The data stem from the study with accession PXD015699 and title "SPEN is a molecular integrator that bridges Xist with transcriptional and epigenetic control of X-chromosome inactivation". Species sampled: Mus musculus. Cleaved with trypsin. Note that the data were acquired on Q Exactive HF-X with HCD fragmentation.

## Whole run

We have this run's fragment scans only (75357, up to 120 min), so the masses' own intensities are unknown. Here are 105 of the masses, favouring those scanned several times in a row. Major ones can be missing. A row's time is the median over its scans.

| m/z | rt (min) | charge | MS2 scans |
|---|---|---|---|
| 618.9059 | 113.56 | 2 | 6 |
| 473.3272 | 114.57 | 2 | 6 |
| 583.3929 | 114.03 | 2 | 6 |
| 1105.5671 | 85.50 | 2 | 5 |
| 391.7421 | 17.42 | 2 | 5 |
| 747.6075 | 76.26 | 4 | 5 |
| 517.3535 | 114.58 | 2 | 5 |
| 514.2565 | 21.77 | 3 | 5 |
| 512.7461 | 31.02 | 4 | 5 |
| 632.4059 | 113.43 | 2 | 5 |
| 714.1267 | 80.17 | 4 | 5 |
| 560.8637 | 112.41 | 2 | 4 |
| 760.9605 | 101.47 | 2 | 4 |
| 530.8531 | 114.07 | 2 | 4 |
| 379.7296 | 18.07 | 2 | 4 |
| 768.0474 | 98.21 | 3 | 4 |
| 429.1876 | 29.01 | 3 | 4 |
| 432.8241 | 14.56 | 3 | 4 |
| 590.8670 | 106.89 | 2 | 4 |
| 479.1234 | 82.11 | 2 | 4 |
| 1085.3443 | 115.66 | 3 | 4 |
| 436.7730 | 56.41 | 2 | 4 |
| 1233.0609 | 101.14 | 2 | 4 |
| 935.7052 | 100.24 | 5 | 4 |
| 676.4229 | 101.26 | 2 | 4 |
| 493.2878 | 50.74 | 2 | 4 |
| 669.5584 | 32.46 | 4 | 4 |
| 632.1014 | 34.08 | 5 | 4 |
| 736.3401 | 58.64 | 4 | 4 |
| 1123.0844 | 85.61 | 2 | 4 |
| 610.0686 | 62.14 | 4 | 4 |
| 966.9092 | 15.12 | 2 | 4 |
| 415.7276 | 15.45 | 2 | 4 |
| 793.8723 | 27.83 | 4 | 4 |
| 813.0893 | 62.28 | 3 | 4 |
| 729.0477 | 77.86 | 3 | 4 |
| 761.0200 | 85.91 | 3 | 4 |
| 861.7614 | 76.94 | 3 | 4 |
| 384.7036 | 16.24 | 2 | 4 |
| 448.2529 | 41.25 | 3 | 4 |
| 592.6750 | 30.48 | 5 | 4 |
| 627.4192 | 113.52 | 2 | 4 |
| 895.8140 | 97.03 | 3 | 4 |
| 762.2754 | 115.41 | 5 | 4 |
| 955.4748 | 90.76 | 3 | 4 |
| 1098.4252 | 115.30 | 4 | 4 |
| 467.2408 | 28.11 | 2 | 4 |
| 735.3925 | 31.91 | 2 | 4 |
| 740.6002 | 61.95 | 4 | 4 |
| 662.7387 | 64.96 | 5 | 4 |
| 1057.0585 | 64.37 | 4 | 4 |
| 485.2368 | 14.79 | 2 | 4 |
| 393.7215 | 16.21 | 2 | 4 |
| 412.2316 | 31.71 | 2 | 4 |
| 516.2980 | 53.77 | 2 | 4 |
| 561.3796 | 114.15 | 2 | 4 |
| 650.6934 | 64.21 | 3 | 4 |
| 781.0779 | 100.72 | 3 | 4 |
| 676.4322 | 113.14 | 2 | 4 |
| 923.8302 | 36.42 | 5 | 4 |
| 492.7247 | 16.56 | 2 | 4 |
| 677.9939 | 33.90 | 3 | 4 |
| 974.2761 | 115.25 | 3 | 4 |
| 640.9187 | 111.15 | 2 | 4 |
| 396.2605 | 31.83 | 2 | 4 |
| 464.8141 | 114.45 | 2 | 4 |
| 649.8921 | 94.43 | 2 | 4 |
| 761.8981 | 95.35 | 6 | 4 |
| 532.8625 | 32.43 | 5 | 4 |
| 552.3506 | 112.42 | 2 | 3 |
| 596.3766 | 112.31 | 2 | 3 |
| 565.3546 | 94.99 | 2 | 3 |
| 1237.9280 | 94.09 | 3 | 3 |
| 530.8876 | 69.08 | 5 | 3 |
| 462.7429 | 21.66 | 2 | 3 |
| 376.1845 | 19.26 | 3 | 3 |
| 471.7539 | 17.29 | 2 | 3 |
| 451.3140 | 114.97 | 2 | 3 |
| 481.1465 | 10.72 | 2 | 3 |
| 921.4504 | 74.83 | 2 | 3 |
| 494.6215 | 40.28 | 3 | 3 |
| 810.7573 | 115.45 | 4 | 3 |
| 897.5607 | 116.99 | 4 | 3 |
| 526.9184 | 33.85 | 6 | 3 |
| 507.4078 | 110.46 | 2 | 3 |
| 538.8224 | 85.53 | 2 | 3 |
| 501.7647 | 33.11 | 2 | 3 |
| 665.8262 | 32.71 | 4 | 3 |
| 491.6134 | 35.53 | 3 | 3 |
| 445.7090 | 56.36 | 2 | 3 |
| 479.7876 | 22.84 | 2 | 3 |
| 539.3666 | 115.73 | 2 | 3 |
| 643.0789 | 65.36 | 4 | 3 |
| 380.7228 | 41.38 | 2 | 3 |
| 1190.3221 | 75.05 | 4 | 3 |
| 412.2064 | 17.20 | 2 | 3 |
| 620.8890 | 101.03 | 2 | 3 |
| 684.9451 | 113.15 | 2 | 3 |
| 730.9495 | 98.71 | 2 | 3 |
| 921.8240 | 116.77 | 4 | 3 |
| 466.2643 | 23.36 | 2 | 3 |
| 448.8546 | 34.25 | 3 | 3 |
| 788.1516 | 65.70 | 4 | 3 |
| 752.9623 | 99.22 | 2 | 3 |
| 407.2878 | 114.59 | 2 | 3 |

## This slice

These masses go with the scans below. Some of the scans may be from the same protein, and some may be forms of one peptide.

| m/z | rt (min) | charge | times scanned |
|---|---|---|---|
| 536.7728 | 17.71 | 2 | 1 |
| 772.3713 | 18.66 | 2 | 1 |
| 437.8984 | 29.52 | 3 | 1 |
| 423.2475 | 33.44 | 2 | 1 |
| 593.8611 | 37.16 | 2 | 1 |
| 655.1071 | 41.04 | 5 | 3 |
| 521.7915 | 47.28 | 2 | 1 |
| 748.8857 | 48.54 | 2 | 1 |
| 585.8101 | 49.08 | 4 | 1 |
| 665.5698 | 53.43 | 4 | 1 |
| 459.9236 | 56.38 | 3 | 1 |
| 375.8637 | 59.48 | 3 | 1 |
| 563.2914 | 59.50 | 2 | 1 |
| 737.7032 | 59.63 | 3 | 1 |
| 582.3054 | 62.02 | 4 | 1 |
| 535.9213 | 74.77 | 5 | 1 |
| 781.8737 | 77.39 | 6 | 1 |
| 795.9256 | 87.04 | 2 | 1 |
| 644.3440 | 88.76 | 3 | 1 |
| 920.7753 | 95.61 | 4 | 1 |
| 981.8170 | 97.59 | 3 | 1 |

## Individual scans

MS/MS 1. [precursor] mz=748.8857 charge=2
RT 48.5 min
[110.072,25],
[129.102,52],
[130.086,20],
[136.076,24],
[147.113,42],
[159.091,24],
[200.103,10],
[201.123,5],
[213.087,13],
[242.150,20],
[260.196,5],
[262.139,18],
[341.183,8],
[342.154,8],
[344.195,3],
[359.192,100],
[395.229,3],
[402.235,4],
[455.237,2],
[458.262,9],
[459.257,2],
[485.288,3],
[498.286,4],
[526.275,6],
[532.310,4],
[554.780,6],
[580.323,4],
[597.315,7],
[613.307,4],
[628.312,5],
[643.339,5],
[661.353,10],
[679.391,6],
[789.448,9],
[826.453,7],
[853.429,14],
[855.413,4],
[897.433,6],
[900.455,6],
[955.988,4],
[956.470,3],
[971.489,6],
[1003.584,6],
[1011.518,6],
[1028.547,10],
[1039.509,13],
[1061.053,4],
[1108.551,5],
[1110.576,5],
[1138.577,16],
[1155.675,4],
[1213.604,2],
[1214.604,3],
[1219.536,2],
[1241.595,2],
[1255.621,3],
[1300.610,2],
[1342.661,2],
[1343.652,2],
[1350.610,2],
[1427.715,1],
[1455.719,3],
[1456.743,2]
Peptide matches:
#1 LQFHAGQAWVPDK - 0.99
Source protein: Developmental pluripotency-associated protein 4 (Dppa4, Q8CCG4)
Marked peaks: {"y3": 359.192, "y1-H2O": 129.102, "y1": 147.113, "imm H": 110.072, "imm W": 159.091, "y1-NH3": 130.086, "b2": 242.150, "y2": 262.139, "b10": 1138.577, "b8": 853.429, "b9": 1039.509, "PD internal": 213.087, "QA internal": 200.103, "y4": 458.262, "y3-H2O": 341.183, "b5": 597.315, "y9": 971.489, "y10++": 554.780, "y8": 900.455, "a9": 1011.518, "b4": 526.275, "a10": 1110.576, "y11++": 628.312, "y10": 1108.551, "y11": 1255.621}

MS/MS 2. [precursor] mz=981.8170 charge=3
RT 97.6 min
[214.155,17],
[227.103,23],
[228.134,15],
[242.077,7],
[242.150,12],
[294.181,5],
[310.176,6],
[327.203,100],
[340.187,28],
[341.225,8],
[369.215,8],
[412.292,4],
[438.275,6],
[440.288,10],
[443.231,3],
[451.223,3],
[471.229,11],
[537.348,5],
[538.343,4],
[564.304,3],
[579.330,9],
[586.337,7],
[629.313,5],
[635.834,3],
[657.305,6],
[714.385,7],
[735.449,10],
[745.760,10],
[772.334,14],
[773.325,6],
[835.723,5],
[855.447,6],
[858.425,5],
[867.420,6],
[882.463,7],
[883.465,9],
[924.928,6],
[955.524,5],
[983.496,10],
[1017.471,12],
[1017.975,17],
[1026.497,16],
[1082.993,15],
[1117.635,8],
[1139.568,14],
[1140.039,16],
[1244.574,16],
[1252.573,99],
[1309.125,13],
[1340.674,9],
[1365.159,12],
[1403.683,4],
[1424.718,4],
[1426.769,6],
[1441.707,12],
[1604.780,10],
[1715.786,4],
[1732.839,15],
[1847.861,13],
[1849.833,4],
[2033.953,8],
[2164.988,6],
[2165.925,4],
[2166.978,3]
Peptide matches:
#1 VVQLPEIMWDQYTNSLGNFEREFK - 0.98
Source protein: ZZ-type zinc finger-containing protein 3 (Zzz3, Q6KAQ7)
Marked peaks: {"b3": 327.203, "y20++": 1252.573, "LPE internal": 340.187, "PE internal": 227.103, "QL-CO internal": 214.155, "y16++ iso1": 1017.975, "y8": 1026.497, "y17++": 1082.993, "VQ internal": 228.134, "y14": 1732.839, "PEIMWD internal": 772.334, "y9": 1139.568, "y21++": 1309.125, "y15": 1847.861, "y16++": 1017.471, "y12": 1441.707, "QL internal": 242.150, "PEIM internal": 471.229, "b4": 440.288, "y13": 1604.780, "y11": 1340.674, "y4": 579.330, "y16": 2033.953, "y6": 855.447, "PEIMW internal": 657.305, "b3-NH3": 310.176, "y17": 2164.988, "VQLP internal": 438.275, "b5": 537.348, "y2": 294.181, "y14-NH3": 1715.786, "a4": 412.292}

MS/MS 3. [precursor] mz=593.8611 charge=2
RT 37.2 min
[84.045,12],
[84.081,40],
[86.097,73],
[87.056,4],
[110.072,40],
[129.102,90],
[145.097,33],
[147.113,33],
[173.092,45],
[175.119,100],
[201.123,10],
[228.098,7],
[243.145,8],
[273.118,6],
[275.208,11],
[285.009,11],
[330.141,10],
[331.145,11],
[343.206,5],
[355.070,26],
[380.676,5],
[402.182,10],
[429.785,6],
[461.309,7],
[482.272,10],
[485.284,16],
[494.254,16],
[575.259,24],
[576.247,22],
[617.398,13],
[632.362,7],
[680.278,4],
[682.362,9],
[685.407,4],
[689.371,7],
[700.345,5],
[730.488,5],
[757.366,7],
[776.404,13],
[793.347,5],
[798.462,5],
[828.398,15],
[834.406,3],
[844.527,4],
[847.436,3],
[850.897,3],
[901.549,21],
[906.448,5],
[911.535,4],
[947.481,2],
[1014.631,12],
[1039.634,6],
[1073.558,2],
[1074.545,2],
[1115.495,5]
Peptide matches:
#1 TALGNLGVSVKK - 0.99
Source protein: DNA-directed RNA polymerase I subunit RPA34 (Polr1g, Q76KJ5)
Marked peaks: {"y1-H2O": 129.102, "imm L/I": 86.097, "b2": 173.092, "imm K-NH3": 84.081, "a2": 145.097, "y1": 147.113, "y9": 901.549, "y6": 617.398, "y10": 1014.631, "y2": 275.208, "y4": 461.309, "y7": 730.488, "y8": 844.527, "imm N": 87.056}

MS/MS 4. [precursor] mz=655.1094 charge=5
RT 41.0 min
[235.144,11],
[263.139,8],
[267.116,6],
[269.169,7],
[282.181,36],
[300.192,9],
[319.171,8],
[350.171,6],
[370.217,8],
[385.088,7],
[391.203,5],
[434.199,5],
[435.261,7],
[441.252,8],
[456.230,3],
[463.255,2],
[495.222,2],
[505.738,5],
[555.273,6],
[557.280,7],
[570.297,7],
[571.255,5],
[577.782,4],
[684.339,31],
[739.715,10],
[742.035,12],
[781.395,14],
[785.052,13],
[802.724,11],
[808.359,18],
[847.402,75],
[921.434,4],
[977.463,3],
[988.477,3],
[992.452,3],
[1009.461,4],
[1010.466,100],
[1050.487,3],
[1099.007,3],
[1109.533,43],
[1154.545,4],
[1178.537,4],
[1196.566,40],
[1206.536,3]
Peptide matches:
#1 TPMYGSQTPLQDGSRTPHYGSQTPLHDGSR - 0.60
Source protein: Transcription elongation factor SPT5 (Supt5h, O55201), if the peptide is right
Marked peaks: {"y6": 684.339, "y7": 781.395, "y22+++": 802.724, "y3": 319.171, "y5": 571.255, "y7++": 391.203, "y4": 434.199, "y11": 1154.545, "y11++": 577.782, "b19-H2O++": 1050.487}

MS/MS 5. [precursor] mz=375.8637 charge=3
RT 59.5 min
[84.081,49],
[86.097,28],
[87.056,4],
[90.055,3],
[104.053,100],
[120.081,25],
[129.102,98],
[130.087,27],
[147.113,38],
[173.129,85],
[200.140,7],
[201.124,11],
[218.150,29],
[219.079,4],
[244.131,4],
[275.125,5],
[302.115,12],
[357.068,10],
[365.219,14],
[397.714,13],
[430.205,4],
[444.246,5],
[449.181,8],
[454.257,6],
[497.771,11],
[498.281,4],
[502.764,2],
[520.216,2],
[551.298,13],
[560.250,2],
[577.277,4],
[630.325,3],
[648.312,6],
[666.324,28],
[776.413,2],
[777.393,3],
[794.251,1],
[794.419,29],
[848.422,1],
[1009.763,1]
Peptide matches:
#1 MSLKDWFAK - 0.99
Source protein: Transcription elongation factor SPT5 (Supt5h, O55201)
Marked peaks: {"imm M": 104.053, "y1-H2O": 129.102, "imm K-NH3": 84.081, "y1": 147.113, "y6": 794.419, "y2": 218.150, "imm L/I": 86.097, "y5": 666.324, "y1-NH3": 130.087, "imm F": 120.081, "y3": 365.219, "y6++": 397.714, "y4": 551.298, "DW internal": 302.115, "y8++": 497.771, "y2-NH3": 201.124, "DWF internal": 449.181, "y2-H2O": 200.140, "y5-H2O": 648.312, "y7++": 454.257, "SLKD internal": 444.246, "b2": 219.079, "KD internal": 244.131, "KDWF internal": 577.277, "y6-NH3": 777.393, "DWFA internal": 520.216, "y6-H2O": 776.413}

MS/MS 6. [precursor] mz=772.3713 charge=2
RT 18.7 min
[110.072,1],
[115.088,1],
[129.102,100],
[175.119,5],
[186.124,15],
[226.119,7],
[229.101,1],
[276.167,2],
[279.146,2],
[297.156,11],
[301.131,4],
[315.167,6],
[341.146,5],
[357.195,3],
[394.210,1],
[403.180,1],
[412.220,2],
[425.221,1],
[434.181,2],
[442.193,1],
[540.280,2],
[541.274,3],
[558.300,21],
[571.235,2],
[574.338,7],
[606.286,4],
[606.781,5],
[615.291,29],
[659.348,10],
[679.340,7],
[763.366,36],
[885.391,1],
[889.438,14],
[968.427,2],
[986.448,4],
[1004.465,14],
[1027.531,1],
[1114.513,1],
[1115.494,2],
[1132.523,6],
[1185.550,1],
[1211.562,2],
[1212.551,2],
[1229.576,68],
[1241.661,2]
Peptide matches:
#1 EGKPQDTETPGQTR - 0.99
Source protein: Developmental pluripotency-associated protein 4 (Dppa4, Q8CCG4)
Marked peaks: {"y11": 1229.576, "prec-H2O++": 763.366, "y11++": 615.291, "y5": 558.300, "GK internal": 186.124, "y8": 889.438, "y9": 1004.465, "b3-H2O": 297.156, "y6": 659.348, "PQ internal": 226.119, "y12++": 679.340, "b3": 315.167, "y10": 1132.523, "y11-NH3++": 606.781, "PQD internal": 341.146, "y1": 175.119, "b9": 986.448, "y11-H2O++": 606.286, "y5-NH3": 541.274, "b9-H2O": 968.427, "b4": 412.220, "y11-NH3": 1212.551, "y2": 276.167, "y10-NH3": 1115.494, "PQDTE internal": 571.235, "b5": 540.280, "y11-H2O": 1211.562, "b4-H2O": 394.210, "PQDT internal": 442.193, "b8": 885.391, "y10-H2O": 1114.513}

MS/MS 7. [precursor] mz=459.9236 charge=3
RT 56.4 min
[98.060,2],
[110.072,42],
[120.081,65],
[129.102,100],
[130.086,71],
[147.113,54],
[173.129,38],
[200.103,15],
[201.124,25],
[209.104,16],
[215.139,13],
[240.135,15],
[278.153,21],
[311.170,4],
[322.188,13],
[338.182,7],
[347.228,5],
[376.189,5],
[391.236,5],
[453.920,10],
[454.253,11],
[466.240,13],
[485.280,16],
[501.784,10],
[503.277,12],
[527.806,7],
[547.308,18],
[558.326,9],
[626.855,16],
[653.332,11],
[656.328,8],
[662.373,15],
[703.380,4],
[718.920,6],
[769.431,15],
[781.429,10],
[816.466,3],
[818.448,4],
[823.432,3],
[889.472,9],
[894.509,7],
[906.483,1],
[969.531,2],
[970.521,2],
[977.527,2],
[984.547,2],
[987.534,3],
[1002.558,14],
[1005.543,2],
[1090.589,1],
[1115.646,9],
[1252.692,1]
Peptide matches:
#1 QGVAQLKDFIMK - 0.99
Source protein: Ras GTPase-activating protein 4 (Rasa4, Q6PFQ7)
Marked peaks: {"y1-H2O": 129.102, "y1-NH3": 130.086, "imm F": 120.081, "y1": 147.113, "y2": 278.153, "y9++": 547.308, "AQ internal": 200.103, "b5-H2O": 466.240, "y8-NH3++": 503.277, "prec-NH3+++": 454.253, "y5": 653.332, "prec-H2O+++": 453.920, "y6": 781.429, "y7": 894.509, "b4-H2O": 338.182, "DFI internal": 376.189, "y3": 391.236, "b9": 987.534, "b8-NH3": 823.432, "y8-NH3": 1005.543}
Probable second peptide in the scan: TTVTLAHLLAAREDLSK, charge 4, m/z 460.51; its peaks: y3 347.228, y8 889.472, y9 1002.558, y10 1115.646

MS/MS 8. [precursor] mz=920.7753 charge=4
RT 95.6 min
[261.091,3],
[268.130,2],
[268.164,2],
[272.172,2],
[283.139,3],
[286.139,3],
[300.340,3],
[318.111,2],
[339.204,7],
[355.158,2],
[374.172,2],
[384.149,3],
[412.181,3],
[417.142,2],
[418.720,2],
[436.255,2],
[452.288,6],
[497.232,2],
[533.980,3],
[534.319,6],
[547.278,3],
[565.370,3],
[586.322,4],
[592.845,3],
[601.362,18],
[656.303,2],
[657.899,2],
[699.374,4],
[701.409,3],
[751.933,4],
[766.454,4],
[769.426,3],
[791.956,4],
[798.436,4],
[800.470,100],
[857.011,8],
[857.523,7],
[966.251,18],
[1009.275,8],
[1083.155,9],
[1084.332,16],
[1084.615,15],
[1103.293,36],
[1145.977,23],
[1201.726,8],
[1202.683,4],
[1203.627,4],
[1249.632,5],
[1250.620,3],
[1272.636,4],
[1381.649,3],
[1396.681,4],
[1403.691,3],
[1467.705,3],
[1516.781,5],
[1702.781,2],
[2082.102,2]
Peptide matches:
#1 IMEGPQEYLLSRVPLQLIPTSLPPQIPAGLRPR - 0.90
Source protein: DNA-directed RNA polymerase I subunit RPA34 (Polr1g, Q76KJ5)
Marked peaks: {"y15++": 800.470, "y31+++": 1145.977, "y11++": 601.362, "y16++": 857.011, "y11": 1201.726, "PLQ internal": 339.204, "PLQL internal": 452.288, "b13": 1516.781, "y14++": 751.933, "y7": 766.454, "y15-NH3++": 791.956, "y13++": 701.409, "GPQ internal": 283.139, "y11-NH3++": 592.845, "y15+++": 533.980, "PLQLI internal": 565.370, "PTS internal": 286.139, "EGPQ internal": 412.181, "ME internal": 261.091, "MEG internal": 318.111, "PTS-H2O internal": 268.130, "y2": 272.172, "PQE internal": 355.158, "b3": 374.172, "y12++": 657.899, "b6": 656.303, "LPPQ internal": 436.255}

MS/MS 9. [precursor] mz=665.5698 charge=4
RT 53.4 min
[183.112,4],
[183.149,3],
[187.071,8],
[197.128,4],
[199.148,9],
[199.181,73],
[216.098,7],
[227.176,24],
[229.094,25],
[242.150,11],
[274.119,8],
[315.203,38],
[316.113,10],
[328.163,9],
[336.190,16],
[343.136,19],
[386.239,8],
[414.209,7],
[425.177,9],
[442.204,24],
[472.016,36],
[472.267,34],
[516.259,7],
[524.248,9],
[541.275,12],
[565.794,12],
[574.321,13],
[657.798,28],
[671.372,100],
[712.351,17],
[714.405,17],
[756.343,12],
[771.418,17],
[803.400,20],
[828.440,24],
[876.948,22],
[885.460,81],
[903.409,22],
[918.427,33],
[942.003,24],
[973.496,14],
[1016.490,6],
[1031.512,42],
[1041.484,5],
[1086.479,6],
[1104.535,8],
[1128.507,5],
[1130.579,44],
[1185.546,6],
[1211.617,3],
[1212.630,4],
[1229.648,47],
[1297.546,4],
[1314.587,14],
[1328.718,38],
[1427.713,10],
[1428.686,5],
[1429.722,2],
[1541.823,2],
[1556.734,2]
Peptide matches:
#1 WSAEEPKEEVELQMSSQPSTAPAK - 0.90
Source protein: Developmental pluripotency-associated protein 4 (Dppa4, Q8CCG4)
Marked peaks: {"y7": 671.372, "y3": 315.203, "b11++": 657.798, "PKEEVE internal": 712.351, "y7++": 336.190, "y10": 973.496, "b11": 1314.587, "y6": 574.321, "y4": 386.239, "y11": 1104.535, "b2": 274.119, "b10": 1185.546, "b9": 1086.479, "b20-H2O++": 1128.507}
Probable second peptide in the scan: ADELFTEYESK, charge 2, m/z 666.30; its peaks: b2 187.071, b3 316.113, y6 756.343, y7 903.409, y8 1016.490

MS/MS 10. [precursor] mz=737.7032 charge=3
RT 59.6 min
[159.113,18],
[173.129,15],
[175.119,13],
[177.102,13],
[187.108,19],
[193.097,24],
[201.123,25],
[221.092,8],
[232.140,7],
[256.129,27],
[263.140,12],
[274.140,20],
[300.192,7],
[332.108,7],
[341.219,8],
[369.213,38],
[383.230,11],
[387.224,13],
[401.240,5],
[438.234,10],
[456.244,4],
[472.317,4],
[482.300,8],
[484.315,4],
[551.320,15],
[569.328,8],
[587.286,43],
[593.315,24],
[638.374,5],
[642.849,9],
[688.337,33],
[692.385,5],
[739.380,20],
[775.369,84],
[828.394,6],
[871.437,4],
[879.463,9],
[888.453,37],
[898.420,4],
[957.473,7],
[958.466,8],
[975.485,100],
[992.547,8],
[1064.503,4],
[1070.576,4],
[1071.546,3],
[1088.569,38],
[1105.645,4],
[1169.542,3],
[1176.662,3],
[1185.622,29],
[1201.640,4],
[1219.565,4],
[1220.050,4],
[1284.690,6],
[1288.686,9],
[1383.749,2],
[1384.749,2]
Peptide matches:
#1 GYSDEIYVVPDDSQNRIIK - 0.90
Source protein: Rho GTPase-activating protein 5 (Arhgap5, P97393)
Marked peaks: {"y9": 1088.569, "y10": 1185.622, "a2": 193.097, "y10++": 593.315, "y11++": 642.849, "b2": 221.092, "y11": 1284.690, "y12++": 692.385, "y9-NH3": 1071.546, "y12 iso1": 1384.749, "y12": 1383.749}
Probable second peptide in the scan: SVSLLSLSTPNSNR, charge 2, m/z 737.90; its peaks: y1 175.119, b2 187.108, b3 274.140, b4 387.224, y5 587.286, y6 688.337, y7 775.369, y8 888.453, y9 975.485, y12 1288.686

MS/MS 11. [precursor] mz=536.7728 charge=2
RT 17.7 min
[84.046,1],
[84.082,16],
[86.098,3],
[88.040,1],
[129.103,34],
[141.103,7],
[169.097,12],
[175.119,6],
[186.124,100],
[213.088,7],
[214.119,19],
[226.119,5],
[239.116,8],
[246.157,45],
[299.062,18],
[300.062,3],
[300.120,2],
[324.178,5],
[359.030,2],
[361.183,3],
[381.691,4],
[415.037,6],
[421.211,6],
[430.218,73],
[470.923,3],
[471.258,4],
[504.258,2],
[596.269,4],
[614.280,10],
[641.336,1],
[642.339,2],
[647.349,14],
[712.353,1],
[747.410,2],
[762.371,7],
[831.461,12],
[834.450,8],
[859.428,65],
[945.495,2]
Peptide matches:
#1 NVPDSAKDAR - 0.99
Source protein: Developmental pluripotency-associated protein 4 (Dppa4, Q8CCG4)
Marked peaks: {"a2": 186.124, "y8++": 430.218, "y8": 859.428, "y2": 246.157, "b2": 214.119, "imm K-NH3": 84.082, "y6": 647.349, "PDSAKD internal": 614.280, "y7": 762.371, "PD internal": 213.088, "y1": 175.119, "y8-H2O++": 421.211, "y6++": 324.178, "y7++": 381.691, "y3": 361.183, "PDS internal": 300.120, "imm D": 88.040}

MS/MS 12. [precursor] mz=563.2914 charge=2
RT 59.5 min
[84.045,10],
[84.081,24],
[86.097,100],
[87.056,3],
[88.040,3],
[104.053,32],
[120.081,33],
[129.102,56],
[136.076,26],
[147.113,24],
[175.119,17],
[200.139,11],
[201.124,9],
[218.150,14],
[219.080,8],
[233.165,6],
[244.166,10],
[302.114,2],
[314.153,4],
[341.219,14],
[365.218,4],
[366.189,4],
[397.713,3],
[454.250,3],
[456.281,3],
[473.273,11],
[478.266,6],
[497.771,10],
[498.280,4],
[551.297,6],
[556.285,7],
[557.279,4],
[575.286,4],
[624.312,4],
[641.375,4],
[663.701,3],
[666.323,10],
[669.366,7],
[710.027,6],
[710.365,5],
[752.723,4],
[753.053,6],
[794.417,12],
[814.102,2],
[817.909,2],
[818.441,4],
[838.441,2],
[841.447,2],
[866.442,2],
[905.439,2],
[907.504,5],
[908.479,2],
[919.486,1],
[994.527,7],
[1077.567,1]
Same neutral mass as scan 5, in a different charge state and at about the same time. The peaks in common include scan 5's y1, y2, y3, y4, y5, y6, y6++ and y8++.
Peptide matches:
#1 MSLKDWFAK - 0.99
Source protein: Transcription elongation factor SPT5 (Supt5h, O55201)
Marked peaks: {"imm L/I": 86.097, "y1-H2O": 129.102, "imm F": 120.081, "imm M": 104.053, "imm K-NH3": 84.081, "y1": 147.113, "y2": 218.150, "y6": 794.417, "y2-H2O": 200.139, "y5": 666.323, "y8++": 497.771, "y2-NH3": 201.124, "b2": 219.080, "y8": 994.527, "y4": 551.297, "y7": 907.504, "b3-H2O": 314.153, "b5": 575.286, "y3": 365.218, "b5-H2O": 557.279, "imm D": 88.040, "y6++": 397.713, "DW internal": 302.114}

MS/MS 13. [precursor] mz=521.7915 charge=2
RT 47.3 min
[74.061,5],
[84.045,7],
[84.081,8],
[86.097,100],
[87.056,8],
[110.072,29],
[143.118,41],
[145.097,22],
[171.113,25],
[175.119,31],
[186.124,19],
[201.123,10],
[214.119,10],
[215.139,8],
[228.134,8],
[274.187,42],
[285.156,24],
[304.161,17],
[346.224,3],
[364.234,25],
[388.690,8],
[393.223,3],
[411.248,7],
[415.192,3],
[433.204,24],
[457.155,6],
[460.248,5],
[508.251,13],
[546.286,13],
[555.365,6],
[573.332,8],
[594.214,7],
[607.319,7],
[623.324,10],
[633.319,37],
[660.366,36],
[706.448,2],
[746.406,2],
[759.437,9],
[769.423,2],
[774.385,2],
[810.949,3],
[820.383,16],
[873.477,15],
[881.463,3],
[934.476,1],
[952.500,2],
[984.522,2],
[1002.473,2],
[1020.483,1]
Peptide matches: none found
Several fragments fit a peptide of similar m/z: LIHPDEDISLEER, charge 3, m/z 522.60; its peaks: y1 175.119, y2 304.161, b3 364.234, y3 433.204, y4 546.286, y5 633.319, y6 746.406, b7 820.383

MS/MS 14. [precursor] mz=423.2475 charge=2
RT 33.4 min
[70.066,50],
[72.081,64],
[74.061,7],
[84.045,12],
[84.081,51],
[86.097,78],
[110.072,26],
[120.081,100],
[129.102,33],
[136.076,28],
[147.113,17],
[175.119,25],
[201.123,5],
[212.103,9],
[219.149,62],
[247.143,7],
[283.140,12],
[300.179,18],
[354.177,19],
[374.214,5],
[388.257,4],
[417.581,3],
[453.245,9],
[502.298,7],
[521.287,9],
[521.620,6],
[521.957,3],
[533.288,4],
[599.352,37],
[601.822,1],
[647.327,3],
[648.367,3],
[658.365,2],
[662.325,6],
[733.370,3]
Peptide matches:
#1 VFPNAAVK - 0.95
Source protein: NEDD4-binding protein 2-like 2 (N4bp2, F8VQG7)
Marked peaks: {"imm F": 120.081, "imm V": 72.081, "a2": 219.149, "imm K-NH3": 84.081, "imm P": 70.066, "y6": 599.352, "y1-H2O": 129.102, "PNAA internal": 354.177, "y6++": 300.179, "y1": 147.113, "PNA internal": 283.140, "PNAAV internal": 453.245, "PN internal": 212.103, "b2": 247.143, "y5": 502.298, "y4": 388.257}

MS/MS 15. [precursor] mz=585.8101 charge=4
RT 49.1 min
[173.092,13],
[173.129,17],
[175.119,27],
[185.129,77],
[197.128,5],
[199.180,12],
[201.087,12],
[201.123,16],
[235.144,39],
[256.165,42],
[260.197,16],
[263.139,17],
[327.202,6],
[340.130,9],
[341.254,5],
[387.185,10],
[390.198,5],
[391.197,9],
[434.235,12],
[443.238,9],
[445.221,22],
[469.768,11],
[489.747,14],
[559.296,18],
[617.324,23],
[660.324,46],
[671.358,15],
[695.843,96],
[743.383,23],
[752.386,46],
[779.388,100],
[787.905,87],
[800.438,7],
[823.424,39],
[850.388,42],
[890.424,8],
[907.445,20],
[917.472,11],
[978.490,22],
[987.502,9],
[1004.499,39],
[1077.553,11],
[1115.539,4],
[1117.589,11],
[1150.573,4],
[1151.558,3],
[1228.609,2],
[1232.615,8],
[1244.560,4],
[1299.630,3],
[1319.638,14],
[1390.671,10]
Peptide matches:
#1 ISQGPYKGYIGVVKDATESTAR - 0.90
Source protein: Transcription elongation factor SPT5 (Supt5h, O55201)
Marked peaks: {"y8": 850.388, "y1": 175.119, "y12++": 617.324, "y9": 978.490, "a2": 173.129, "b2": 201.123, "y19+++": 671.358, "y9++": 489.747, "y4": 434.235, "y10": 1077.553}

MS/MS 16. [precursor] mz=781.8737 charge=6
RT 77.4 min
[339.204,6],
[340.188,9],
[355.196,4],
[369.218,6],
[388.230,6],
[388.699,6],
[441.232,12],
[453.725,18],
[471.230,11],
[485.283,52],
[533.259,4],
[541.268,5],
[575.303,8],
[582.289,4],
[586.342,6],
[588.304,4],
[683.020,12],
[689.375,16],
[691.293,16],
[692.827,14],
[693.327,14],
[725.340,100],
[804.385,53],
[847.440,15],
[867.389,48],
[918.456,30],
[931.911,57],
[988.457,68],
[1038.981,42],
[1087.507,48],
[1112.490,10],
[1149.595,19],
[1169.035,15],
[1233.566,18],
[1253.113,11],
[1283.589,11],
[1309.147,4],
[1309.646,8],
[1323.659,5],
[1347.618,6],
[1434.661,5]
Peptide matches: unknown

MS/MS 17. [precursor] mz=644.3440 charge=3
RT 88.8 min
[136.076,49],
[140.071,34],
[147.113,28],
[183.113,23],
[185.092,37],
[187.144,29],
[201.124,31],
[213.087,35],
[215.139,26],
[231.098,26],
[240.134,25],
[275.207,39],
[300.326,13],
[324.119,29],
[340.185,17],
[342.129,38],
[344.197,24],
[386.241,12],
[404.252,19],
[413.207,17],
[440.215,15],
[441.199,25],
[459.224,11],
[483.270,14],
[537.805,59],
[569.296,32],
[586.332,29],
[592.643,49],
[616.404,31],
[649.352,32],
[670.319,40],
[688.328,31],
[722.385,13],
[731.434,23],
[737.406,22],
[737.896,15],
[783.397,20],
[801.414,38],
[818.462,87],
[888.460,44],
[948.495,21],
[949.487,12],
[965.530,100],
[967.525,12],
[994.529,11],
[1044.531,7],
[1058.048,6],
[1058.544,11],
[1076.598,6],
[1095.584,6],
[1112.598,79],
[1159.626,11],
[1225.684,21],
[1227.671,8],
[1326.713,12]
Peptide matches:
#1 QTEVFTLFFSDVLEKK - 0.99
Source protein: Rho GTPase-activating protein 5 (Arhgap5, P97393)
Marked peaks: {"y8": 965.530, "y7": 818.462, "y9": 1112.598, "y2": 275.207, "b7-H2O": 801.414, "b3-NH3": 342.129, "b2-NH3": 213.087, "b6-H2O": 688.328, "y5": 616.404, "TL-CO internal": 187.144, "y1": 147.113, "TL internal": 215.139, "TE internal": 231.098, "b4-NH3": 441.199, "y6": 731.434, "y12++": 737.406, "y10": 1225.684, "y3": 404.252, "b4-H2O": 440.215, "y8++": 483.270, "y3-H2O": 386.241, "y9-NH3": 1095.584}

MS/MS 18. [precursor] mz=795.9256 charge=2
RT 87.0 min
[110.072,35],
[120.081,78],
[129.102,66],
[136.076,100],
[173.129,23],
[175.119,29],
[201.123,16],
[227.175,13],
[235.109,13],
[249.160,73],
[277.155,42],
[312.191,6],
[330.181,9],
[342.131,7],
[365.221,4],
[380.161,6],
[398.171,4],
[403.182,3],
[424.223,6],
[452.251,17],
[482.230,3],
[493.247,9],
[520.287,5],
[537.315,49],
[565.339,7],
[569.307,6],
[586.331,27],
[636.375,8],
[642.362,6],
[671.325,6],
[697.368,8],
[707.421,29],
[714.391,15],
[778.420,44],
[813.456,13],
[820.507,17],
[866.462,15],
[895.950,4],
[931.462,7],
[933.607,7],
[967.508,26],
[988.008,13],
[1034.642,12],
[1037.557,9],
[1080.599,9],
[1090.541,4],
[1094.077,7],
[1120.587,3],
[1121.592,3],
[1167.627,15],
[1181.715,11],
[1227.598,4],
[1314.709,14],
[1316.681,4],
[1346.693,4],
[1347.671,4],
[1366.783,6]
Peptide matches:
#1 LYFSLTTEALSFAK - 0.99
Source protein: Ras GTPase-activating protein 4 (Rasa4, Q6PFQ7)
Marked peaks: {"imm Y": 136.076, "imm F": 120.081, "a2": 249.160, "y1-H2O": 129.102, "b2": 277.155, "y9": 967.508, "y4": 452.251, "y2-NH3": 201.123, "y11": 1167.627, "y8": 866.462, "y12": 1314.709, "FS internal": 235.109, "y10": 1080.599, "b4-H2O": 493.247, "y6": 636.375, "y5": 565.339, "b3": 424.223, "YFS-H2O internal": 380.161, "y3": 365.221, "YFS internal": 398.171, "b10-H2O": 1121.592, "TTEA internal": 403.182}

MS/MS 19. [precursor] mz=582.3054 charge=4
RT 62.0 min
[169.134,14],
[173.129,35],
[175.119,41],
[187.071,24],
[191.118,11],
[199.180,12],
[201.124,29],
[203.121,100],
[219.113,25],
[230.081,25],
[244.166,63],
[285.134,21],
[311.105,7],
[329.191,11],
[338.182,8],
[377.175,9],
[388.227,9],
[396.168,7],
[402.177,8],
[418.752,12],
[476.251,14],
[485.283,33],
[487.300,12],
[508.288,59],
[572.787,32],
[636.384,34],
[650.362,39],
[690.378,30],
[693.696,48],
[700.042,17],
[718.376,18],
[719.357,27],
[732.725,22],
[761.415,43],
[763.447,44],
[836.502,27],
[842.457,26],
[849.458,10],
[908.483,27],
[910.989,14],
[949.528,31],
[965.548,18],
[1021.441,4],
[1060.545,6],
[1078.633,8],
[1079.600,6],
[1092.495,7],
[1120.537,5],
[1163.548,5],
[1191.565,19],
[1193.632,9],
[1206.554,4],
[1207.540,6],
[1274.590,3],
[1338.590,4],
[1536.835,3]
Peptide matches:
#1 MVQFHFTNKDLESLKGLYR - 0.99
Source protein: Mediator of RNA polymerase II transcription subunit 25 (Med25, Q8VCB2)
Marked peaks: {"a2": 203.121, "y4": 508.288, "y1": 175.119, "y5": 636.384, "y7": 836.502, "y14++": 842.457, "y8": 965.548, "y15++": 910.989, "y7++": 418.752, "y9": 1078.633, "y2": 338.182, "y13": 1536.835}
Probable second peptide in the scan: DAAFATLVSDR, charge 2, m/z 583.30; its peaks: b2 187.071, y3 377.175, y4 476.251, y6 690.378, y7 761.415, y8 908.483

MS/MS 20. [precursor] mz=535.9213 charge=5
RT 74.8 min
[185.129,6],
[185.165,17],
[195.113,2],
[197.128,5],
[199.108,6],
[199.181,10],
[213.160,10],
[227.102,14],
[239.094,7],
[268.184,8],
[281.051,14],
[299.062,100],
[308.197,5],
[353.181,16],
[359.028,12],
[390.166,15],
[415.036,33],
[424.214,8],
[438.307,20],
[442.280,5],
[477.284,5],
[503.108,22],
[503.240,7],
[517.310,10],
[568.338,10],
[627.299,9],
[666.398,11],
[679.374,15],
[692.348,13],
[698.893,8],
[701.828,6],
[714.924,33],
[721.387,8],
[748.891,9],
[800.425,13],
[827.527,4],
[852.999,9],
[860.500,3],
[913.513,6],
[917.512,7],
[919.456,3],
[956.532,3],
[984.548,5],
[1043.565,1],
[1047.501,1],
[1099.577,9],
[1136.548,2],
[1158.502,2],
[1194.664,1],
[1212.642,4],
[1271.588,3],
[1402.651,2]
Peptide matches:
#1 KVPIPPIPEYLPPVNLIHRDVLR - 0.90
Source protein: Developmental pluripotency-associated protein 4 (Dppa4, Q8CCG4)
Marked peaks: {"y12++": 714.924, "b4": 438.307, "y11++": 666.398, "y9++": 568.338, "y14++": 852.999, "b5++": 268.184, "y15++": 917.512, "b3-NH3": 308.197}

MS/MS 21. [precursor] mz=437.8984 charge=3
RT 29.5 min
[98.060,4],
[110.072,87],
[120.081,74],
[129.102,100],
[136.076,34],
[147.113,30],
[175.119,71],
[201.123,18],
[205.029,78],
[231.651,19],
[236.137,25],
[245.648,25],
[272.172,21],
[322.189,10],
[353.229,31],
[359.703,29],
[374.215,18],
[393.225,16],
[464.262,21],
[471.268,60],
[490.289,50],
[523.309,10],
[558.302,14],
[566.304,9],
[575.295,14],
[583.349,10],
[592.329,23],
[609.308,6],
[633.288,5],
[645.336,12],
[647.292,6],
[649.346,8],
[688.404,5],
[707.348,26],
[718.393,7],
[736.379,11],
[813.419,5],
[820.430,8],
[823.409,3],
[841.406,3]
Peptide matches:
#1 YRVFTSSPQAR - 0.99
Source protein: DNA-directed RNA polymerase I subunit RPA34 (Polr1g, Q76KJ5)
Marked peaks: {"imm F": 120.081, "y1": 175.119, "y4": 471.268, "imm Y": 136.076, "y4++": 236.137, "y3": 374.215, "y5": 558.302, "y6": 645.336, "b6-H2O": 736.379, "b4": 566.304, "b5-H2O": 649.346, "b7-H2O": 823.409}
Probable second peptide in the scan: RPVHLDQAAFR, charge 3, m/z 437.24; its peaks: y2 322.189, b3 353.229, y3 393.225, y4 464.262, b4 490.289, y6 707.348, y7 820.430

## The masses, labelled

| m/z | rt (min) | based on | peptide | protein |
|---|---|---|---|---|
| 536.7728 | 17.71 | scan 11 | NVPDSAKDAR | Dppa4 |
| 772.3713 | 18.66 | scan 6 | EGKPQDTETPGQTR | Dppa4 |
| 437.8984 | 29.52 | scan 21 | YRVFTSSPQAR | Polr1g |
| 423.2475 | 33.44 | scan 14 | VFPNAAVK | N4bp2 |
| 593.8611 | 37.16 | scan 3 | TALGNLGVSVKK | Polr1g |
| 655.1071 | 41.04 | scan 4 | TPMYGSQTPLQDGSRTPHYGSQTPLHDGSR (uncertain) | Supt5h, if the peptide is right |
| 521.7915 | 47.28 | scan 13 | unknown | - |
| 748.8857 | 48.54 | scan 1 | LQFHAGQAWVPDK | Dppa4 |
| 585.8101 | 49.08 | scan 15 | ISQGPYKGYIGVVKDATESTAR | Supt5h |
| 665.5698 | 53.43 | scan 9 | WSAEEPKEEVELQMSSQPSTAPAK | Dppa4 |
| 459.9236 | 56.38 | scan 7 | QGVAQLKDFIMK | Rasa4 |
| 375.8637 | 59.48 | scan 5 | MSLKDWFAK | Supt5h |
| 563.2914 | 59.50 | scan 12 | MSLKDWFAK | Supt5h |
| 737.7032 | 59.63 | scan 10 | GYSDEIYVVPDDSQNRIIK | Arhgap5 |
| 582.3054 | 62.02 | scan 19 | MVQFHFTNKDLESLKGLYR | Med25 |
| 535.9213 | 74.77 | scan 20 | KVPIPPIPEYLPPVNLIHRDVLR | Dppa4 |
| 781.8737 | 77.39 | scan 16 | unknown | - |
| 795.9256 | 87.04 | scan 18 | LYFSLTTEALSFAK | Rasa4 |
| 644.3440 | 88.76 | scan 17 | QTEVFTLFFSDVLEKK | Arhgap5 |
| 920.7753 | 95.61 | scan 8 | IMEGPQEYLLSRVPLQLIPTSLPPQIPAGLRPR | Polr1g |
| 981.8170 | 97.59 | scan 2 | VVQLPEIMWDQYTNSLGNFEREFK | Zzz3 |

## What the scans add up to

- Scans 1, 6, 9, 11 and 20: 5 peptides of Developmental pluripotency-associated protein 4 (Dppa4, Q8CCG4). These scans cover residues 9-32, 53-66, 68-90, 125-134 and 242-254 of its 296 residues.
- Scans 3, 8 and 21: 3 peptides of DNA-directed RNA polymerase I subunit RPA34 (Polr1g, Q76KJ5). These scans cover residues 80-90, 117-149 and 203-214 of its 399 residues.
- Scans 5, 12 and 15: 2 peptides of Transcription elongation factor SPT5 (Supt5h, O55201). These scans cover residues 318-326 and 706-727 of its 1082 residues. Scan 4 may belong here too.
- Scans 7 and 18: 2 peptides of Ras GTPase-activating protein 4 (Rasa4, Q6PFQ7). These scans cover residues 533-544 and 591-604 of its 802 residues.
- Scans 10 and 17: 2 peptides of Rho GTPase-activating protein 5 (Arhgap5, P97393). These scans cover residues 927-942 and 1103-1121 of its 1503 residues.